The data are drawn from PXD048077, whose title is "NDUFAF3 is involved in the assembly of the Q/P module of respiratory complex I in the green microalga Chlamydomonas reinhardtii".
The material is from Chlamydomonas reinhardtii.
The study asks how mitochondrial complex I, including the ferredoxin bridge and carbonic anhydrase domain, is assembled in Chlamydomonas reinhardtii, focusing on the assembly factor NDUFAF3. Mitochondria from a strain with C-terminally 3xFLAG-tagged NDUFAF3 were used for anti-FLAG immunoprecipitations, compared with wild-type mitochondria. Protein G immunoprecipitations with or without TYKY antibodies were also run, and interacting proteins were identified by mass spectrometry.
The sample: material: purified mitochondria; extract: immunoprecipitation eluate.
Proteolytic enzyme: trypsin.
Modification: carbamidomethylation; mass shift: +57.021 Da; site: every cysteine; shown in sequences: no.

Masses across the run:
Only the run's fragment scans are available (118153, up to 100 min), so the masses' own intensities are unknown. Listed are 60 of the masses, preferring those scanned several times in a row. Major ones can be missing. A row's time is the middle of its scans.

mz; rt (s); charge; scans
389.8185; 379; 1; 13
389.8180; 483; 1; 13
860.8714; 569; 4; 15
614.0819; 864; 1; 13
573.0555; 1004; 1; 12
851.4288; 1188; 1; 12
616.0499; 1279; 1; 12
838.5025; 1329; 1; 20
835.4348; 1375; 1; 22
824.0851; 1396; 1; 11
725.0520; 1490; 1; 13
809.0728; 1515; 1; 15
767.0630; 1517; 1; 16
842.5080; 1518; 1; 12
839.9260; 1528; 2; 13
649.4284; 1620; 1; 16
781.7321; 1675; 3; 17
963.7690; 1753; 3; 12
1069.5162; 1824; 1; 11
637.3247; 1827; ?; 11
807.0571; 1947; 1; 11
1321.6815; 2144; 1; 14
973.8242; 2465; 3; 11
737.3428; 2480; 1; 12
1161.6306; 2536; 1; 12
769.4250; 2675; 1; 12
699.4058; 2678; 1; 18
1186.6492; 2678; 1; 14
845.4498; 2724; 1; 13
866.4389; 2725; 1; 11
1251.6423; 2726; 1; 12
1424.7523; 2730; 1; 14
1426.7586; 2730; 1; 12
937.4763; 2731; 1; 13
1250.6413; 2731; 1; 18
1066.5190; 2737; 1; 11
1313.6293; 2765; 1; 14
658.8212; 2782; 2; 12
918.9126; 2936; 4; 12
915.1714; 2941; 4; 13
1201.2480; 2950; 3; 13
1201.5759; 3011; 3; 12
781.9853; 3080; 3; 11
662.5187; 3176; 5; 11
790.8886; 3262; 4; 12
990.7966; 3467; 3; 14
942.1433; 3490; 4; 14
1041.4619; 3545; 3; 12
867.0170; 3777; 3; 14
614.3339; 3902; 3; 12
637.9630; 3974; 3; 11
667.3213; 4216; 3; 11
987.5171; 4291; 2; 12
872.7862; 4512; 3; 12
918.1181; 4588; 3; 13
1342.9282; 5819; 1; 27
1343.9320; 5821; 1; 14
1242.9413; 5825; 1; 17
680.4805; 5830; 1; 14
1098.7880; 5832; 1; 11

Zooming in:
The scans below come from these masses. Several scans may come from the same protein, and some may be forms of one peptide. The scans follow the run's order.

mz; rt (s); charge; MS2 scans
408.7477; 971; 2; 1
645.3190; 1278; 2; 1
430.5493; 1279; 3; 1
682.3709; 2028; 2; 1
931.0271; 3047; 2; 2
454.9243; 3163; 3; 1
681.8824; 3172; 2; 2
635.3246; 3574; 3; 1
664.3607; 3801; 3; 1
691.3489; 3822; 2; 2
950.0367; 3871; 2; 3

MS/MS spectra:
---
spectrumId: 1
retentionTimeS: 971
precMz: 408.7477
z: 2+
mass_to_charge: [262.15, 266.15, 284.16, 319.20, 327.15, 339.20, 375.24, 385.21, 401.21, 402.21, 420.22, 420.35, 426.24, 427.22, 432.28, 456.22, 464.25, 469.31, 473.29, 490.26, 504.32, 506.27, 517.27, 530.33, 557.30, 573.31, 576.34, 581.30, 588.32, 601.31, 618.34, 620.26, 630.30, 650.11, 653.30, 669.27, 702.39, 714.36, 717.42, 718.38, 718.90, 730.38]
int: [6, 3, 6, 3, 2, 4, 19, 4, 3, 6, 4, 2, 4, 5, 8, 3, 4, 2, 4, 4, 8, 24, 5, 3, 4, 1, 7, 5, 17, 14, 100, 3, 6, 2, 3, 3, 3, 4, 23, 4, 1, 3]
Possible sequences: {"VVDALTAK": "90%"}
Source protein: Uncharacterized protein (CHLRE_12g509750v5, A8IKI9)
Explained peaks:
m/z 618.34: y6
m/z 717.42: y7
m/z 601.31: y6-17
m/z 432.28: y4
m/z 385.21: b4
m/z 319.20: y3

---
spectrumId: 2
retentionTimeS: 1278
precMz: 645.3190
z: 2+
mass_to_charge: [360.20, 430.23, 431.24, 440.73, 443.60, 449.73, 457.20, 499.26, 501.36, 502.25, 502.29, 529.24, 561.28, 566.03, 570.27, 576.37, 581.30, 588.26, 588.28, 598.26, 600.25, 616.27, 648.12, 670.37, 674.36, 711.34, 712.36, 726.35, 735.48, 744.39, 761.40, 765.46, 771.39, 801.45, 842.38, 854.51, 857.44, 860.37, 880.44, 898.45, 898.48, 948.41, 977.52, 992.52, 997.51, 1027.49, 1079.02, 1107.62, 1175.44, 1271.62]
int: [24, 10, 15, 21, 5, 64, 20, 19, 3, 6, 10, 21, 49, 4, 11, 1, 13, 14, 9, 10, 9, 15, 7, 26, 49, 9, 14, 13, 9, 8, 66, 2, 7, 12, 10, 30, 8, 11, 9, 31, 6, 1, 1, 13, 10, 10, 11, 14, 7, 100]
Possible sequences: {"EYVHSIMAPSR": "99%"}
Source protein: Uncharacterized protein (CHLRE_12g509750v5, A8IKI9)
Explained peaks:
m/z 761.40: y7
m/z 449.73: y8(2+)
m/z 561.28: y5
m/z 674.36: y6
m/z 898.45: y8
m/z 529.24: b4
m/z 440.73: y8-18(2+)
m/z 499.26: y9(2+)
m/z 616.27: b5
m/z 842.38: b7-18
m/z 598.26: b5-18
m/z 430.23: y4
m/z 997.51: y9
m/z 711.34: b6-18
m/z 880.44: y8-18
m/z 588.28: a5

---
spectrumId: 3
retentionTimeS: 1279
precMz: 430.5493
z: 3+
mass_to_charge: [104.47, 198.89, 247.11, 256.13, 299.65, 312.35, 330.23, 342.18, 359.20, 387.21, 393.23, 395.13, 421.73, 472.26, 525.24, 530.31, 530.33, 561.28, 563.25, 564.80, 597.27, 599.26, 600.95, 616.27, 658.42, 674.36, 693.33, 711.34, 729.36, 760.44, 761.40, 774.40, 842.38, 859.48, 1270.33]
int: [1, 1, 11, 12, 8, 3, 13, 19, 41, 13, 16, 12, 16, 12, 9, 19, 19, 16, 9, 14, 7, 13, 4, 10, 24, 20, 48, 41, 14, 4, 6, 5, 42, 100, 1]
The same neutral mass as scan 2, in a different charge state and at about the same time. Recurring here: scan 2's b5, y5, y6 and y7.
Possible sequences: {"EYVHSIMAPSR": "90%"}
Source protein: Uncharacterized protein (CHLRE_12g509750v5, A8IKI9)
Explained peaks:
m/z 842.38: b7-18
m/z 711.34: b6-18
m/z 359.20: y3
m/z 674.36: y6
m/z 342.18: y3-17
m/z 561.28: y5
m/z 729.36: b6
m/z 256.13: internal-APS
m/z 616.27: b5
m/z 761.40: y7

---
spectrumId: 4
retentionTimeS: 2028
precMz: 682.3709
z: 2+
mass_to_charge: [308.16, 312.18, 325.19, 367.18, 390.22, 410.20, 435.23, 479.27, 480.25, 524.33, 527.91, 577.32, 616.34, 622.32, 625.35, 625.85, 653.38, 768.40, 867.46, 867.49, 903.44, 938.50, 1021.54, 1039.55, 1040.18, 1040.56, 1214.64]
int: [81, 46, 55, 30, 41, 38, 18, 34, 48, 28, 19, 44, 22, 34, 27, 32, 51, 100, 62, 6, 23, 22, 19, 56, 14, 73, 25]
Possible sequences: {"NPLTAVN[+0.9840]EVLHR": "99%"}
Source protein: Uncharacterized protein (CHLRE_12g509750v5, A8IKI9)
Explained peaks:
m/z 768.40: y6
m/z 308.16: b3-17
m/z 867.46: y7
m/z 1039.55: y9
m/z 325.19: b3
m/z 653.38: y5
m/z 480.25: b5-17
m/z 312.18: y2
m/z 479.27: b5-18
m/z 625.85: y11(2+) M+1
m/z 524.33: y4
m/z 625.35: y11(2+)
m/z 616.34: y11-18(2+)
m/z 938.50: y8
m/z 1021.54: y9-18

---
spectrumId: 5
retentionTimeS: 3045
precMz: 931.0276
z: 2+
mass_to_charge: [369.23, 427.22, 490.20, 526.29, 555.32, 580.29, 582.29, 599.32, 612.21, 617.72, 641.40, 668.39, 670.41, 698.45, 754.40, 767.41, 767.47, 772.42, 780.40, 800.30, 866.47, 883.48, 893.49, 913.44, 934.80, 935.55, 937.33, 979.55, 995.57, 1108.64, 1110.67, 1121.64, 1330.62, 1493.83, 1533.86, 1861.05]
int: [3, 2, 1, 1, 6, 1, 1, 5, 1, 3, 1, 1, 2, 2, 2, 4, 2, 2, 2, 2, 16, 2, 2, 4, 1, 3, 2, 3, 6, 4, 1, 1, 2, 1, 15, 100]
Possible sequences: {"VEVPLSEKLPAVTEPPR": "90%"}
Source protein: Uncharacterized protein (CHLRE_12g509750v5, A8IKI9)
Explained peaks:
m/z 1861.05: precursor
m/z 866.47: y8
m/z 1533.86: y14
m/z 995.57: b9
m/z 599.32: y5
m/z 979.55: y9
m/z 427.22: internal-PLSE
m/z 754.40: b7
m/z 582.29: y5-17

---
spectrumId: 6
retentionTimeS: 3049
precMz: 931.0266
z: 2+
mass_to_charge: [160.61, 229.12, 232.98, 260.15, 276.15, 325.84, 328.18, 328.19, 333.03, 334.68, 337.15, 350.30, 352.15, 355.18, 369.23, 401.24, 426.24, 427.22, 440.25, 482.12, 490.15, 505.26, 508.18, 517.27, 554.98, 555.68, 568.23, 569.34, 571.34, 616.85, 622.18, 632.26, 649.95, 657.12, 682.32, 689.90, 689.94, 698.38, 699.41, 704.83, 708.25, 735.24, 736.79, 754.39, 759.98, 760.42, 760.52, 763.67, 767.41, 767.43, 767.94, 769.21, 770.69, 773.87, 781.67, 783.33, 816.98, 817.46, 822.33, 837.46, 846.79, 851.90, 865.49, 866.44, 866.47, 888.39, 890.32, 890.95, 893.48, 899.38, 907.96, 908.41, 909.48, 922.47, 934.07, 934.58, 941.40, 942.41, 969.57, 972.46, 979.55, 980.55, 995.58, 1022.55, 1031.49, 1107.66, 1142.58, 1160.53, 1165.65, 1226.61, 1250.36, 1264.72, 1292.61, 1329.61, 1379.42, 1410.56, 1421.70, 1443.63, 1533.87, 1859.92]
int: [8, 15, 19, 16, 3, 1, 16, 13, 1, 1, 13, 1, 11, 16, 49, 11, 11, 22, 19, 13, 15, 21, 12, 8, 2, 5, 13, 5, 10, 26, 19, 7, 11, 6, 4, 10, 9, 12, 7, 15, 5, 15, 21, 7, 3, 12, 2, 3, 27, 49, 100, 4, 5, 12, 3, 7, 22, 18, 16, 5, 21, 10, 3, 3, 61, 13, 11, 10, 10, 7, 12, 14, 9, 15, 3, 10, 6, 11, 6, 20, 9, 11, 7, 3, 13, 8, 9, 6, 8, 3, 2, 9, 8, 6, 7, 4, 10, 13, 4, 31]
The same precursor as scan 5 and at about the same time. Recurring here: that scan's b7, b9, y8, y9 and y14.
Possible sequences: {"VEVPLSEKLPAVTEPPR": "90%"}
Source protein: Uncharacterized protein (CHLRE_12g509750v5, A8IKI9)
Explained peaks:
m/z 866.47: y8
m/z 767.43: y14(2+)
m/z 369.23: y3
m/z 816.98: y15(2+)
m/z 328.18: b3
m/z 229.12: b2
m/z 698.38: y6
m/z 980.55: y9 M+1
m/z 979.55: y9
m/z 1107.66: y10
m/z 995.58: b9
m/z 754.39: b7
m/z 1533.87: y14

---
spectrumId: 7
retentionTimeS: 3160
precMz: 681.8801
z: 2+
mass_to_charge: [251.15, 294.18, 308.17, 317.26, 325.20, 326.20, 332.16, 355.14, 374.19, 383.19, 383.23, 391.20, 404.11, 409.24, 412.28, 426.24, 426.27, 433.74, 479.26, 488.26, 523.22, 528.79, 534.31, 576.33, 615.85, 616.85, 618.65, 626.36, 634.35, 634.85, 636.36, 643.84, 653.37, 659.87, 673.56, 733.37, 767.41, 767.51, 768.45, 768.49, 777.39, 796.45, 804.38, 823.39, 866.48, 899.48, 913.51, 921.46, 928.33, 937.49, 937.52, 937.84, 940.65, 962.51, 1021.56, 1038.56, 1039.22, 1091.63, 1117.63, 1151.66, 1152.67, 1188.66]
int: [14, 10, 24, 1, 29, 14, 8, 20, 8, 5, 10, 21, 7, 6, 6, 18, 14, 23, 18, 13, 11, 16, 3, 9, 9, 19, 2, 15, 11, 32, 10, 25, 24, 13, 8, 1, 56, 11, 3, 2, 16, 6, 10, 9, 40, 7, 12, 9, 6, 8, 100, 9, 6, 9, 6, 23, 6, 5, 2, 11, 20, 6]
Relative to scan 4, the neutral mass is about 0.98 Da lighter. Recurring here: that scan's y5. Shifted by that mass: that scan's y6 to 767.41, y7 to 866.48, y8 to 937.52, y9 to 1038.56.
Possible sequences: {"NPLTAVNEVLHR": "99%"}
Source protein: Uncharacterized protein (CHLRE_12g509750v5, A8IKI9)
Explained peaks:
m/z 937.52: y8
m/z 767.41: y6
m/z 866.48: y7
m/z 308.17: b3-17
m/z 653.37: y5
m/z 433.74: y7(2+)
m/z 1038.56: y9
m/z 426.24: b4
m/z 479.26: b5-18
m/z 1151.66: y10
m/z 615.85: y11-18(2+)
m/z 921.46: b9-17
m/z 576.33: y10(2+)
m/z 1021.56: y9-17

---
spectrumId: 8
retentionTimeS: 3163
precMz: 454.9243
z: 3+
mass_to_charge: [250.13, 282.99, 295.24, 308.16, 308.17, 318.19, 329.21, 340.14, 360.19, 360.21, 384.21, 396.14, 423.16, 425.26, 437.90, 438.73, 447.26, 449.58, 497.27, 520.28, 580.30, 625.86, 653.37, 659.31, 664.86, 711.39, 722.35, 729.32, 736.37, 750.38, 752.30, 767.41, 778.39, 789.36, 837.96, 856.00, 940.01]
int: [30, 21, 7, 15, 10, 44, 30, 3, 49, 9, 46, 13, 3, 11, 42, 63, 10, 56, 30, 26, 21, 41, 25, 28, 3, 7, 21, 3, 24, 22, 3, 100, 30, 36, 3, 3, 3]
Possible sequences: {"NPLTAVNEVLHR": "90%"}
Source protein: Uncharacterized protein (CHLRE_12g509750v5, A8IKI9)
Explained peaks:
m/z 767.41: y6
m/z 384.21: y6(2+)
m/z 497.27: b5
m/z 653.37: y5
m/z 750.38: y6-17
m/z 308.16: b3-17
m/z 425.26: y3

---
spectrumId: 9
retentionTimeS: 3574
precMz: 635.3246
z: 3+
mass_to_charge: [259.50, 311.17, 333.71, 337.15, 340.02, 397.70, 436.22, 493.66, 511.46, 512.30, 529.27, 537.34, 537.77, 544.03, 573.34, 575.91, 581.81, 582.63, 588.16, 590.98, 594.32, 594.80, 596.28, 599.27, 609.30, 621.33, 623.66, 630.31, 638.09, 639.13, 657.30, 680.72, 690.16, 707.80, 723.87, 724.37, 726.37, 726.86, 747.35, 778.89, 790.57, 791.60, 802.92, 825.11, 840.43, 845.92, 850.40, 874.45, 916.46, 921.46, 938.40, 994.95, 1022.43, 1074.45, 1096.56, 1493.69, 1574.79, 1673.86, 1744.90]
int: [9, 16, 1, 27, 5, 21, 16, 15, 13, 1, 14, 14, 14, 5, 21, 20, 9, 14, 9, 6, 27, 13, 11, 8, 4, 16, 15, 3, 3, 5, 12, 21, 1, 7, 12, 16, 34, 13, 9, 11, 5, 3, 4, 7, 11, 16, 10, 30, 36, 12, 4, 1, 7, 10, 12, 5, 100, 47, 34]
Possible sequences: {"ASAVQFDAERYEYLLK selected as M+1": "55%", "none of these": "45%"}
Source protein: Calcium uniporter protein C-terminal domain-containing protein (CHLRE_17g729200v5, A0A2K3CQU7), if the peptide is right
Explained peaks:
m/z 1574.79: y12
m/z 1673.86: y13
m/z 916.46: y15(2+)
m/z 1744.90: y14
m/z 311.17: b4-18
m/z 724.37: y11(2+) M+1
m/z 723.87: y11(2+)
m/z 1096.56: y8-17
m/z 778.89: y12-18(2+)

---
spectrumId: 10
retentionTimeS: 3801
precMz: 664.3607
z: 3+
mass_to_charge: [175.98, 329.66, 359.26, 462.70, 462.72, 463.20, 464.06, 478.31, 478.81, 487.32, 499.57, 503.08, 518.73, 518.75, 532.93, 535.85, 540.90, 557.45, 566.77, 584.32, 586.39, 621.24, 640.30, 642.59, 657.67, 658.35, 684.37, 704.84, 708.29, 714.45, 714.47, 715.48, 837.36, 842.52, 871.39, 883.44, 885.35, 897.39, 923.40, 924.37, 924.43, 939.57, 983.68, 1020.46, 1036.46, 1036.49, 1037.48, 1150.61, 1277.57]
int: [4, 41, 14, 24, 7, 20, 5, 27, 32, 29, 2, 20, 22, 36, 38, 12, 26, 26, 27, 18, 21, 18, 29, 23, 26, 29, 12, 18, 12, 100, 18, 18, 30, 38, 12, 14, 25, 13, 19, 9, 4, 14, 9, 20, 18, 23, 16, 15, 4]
Possible sequences: {"DRFDSTNSLLQQVQVLK": "90%"}
Source protein: Calcium uniporter protein C-terminal domain-containing protein (CHLRE_17g729200v5, A0A2K3CQU7)
Explained peaks:
m/z 714.45: y6
m/z 842.52: y7
m/z 658.35: precursor-18(3+)
m/z 487.32: y4
m/z 566.77: b10-17(2+)
m/z 518.73: b9(2+)
m/z 586.39: y5
m/z 923.40: b8
m/z 1036.46: b9
m/z 359.26: y3

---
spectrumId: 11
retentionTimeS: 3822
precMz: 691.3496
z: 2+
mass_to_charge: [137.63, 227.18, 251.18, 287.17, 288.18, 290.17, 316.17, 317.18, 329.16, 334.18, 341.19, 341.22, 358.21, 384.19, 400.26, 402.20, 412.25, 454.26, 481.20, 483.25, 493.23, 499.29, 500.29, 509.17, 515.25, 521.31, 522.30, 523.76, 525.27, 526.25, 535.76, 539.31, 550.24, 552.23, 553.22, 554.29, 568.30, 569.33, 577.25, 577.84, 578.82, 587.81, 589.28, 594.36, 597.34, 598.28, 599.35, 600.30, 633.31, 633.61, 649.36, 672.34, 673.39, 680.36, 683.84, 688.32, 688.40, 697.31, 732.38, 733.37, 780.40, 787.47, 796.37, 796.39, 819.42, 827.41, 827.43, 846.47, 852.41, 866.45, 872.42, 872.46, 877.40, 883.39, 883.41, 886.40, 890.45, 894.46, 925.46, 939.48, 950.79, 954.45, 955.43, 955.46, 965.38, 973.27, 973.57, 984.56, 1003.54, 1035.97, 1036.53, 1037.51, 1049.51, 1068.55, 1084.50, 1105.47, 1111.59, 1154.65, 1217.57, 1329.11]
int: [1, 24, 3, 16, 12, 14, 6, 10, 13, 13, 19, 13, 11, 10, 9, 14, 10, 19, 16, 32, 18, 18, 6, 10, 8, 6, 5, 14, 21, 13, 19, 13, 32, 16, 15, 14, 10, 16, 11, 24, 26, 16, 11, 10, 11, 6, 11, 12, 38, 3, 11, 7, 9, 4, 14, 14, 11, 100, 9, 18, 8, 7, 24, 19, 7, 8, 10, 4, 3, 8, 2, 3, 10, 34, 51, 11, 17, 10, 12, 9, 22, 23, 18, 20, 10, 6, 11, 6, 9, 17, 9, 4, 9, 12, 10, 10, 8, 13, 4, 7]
Possible sequences: {"SGGLLASVFGM[+15.9949]GGGR": "99%"}
Source protein: Uncharacterized protein (CHLRE_12g509750v5, A8IKI9)
Explained peaks:
m/z 697.31: y7
m/z 883.41: y9
m/z 633.31: y7-64
m/z 550.24: y6
m/z 796.37: y8
m/z 954.45: y10
m/z 525.27: y11-18(2+)
m/z 493.23: y5
m/z 499.29: b6
m/z 329.16: y4-17
m/z 334.18: internal-SVF
m/z 1003.54: y11-64
m/z 1049.51: y11-18
m/z 1036.53: b11
m/z 819.42: y9-64
m/z 316.17: internal-SVF-18

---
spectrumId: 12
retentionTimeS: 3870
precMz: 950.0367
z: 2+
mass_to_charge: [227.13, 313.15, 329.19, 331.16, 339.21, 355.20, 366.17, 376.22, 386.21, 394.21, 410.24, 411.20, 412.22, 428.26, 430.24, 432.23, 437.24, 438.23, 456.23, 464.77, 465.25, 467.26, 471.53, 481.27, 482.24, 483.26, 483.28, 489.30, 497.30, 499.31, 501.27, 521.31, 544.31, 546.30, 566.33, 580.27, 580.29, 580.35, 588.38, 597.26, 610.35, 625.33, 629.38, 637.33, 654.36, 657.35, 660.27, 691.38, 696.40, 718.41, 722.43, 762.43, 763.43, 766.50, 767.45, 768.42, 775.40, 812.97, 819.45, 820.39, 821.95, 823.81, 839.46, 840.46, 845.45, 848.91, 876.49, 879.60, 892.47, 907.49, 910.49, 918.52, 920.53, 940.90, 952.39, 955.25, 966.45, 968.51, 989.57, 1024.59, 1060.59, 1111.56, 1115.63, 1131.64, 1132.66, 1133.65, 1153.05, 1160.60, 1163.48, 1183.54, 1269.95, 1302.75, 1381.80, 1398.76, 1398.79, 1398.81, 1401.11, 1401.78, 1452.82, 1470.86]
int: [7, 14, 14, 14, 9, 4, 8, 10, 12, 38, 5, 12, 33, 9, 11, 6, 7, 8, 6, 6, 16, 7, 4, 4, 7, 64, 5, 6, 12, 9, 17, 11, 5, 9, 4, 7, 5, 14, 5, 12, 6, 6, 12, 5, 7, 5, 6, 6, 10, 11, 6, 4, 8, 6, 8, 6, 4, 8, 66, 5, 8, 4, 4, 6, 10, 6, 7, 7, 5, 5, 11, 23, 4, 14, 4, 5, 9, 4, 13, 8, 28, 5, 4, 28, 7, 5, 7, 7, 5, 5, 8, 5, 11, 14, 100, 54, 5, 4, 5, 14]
Possible sequences: {"ASVATAPGLAAAVGSSVLATGK": "99%"}
Source protein: Uncharacterized protein (CHLRE_12g509750v5, A8IKI9)
Explained peaks:
m/z 1398.79: y16
m/z 819.45: y9
m/z 483.26: b6-18
m/z 412.22: b5-18
m/z 1060.59: y12
m/z 1131.64: y13
m/z 918.52: y10
m/z 501.27: b6
m/z 331.16: internal-VGSS
m/z 989.57: y11
m/z 910.49: b11
m/z 430.24: b5
m/z 376.22: y4
m/z 768.42: b9
m/z 691.38: y16-17(2+)
m/z 489.30: y5
m/z 588.38: y6
m/z 637.33: b8-18
m/z 1452.82: y17-17
m/z 892.47: b11-18
m/z 410.24: internal-PGLAA
m/z 839.46: b10
m/z 566.33: y13(2+)
m/z 762.43: y8

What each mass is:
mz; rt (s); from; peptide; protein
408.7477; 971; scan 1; VVDALTAK; Uncharacterized protein (A8IKI9)
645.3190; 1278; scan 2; EYVHSIMAPSR; Uncharacterized protein (A8IKI9)
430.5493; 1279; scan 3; EYVHSIMAPSR; Uncharacterized protein (A8IKI9)
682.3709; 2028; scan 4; NPLTAVN[+0.9840]EVLHR; Uncharacterized protein (A8IKI9)
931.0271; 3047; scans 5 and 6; VEVPLSEKLPAVTEPPR; Uncharacterized protein (A8IKI9)
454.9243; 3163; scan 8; NPLTAVNEVLHR; Uncharacterized protein (A8IKI9)
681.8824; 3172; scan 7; NPLTAVNEVLHR; Uncharacterized protein (A8IKI9)
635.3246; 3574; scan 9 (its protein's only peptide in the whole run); ASAVQFDAERYEYLLK selected as M+1 (uncertain); Calcium uniporter protein C-terminal domain-containing protein (A0A2K3CQU7), if the peptide is right (rests on one peptide)
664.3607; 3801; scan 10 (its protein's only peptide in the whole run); DRFDSTNSLLQQVQVLK; Calcium uniporter protein C-terminal domain-containing protein (A0A2K3CQU7) (rests on one peptide)
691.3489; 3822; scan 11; SGGLLASVFGM[+15.9949]GGGR; Uncharacterized protein (A8IKI9)
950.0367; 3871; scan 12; ASVATAPGLAAAVGSSVLATGK; Uncharacterized protein (A8IKI9)

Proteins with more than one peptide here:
- Scans 1, 2, 3, 4, 5, 6, 7, 8, 11 and 12: 6 peptides of Uncharacterized protein (CHLRE_12g509750v5, A8IKI9). These scans cover residues 34-65, 205-216, 244-254, 379-386 and 412-433 of its 485 residues.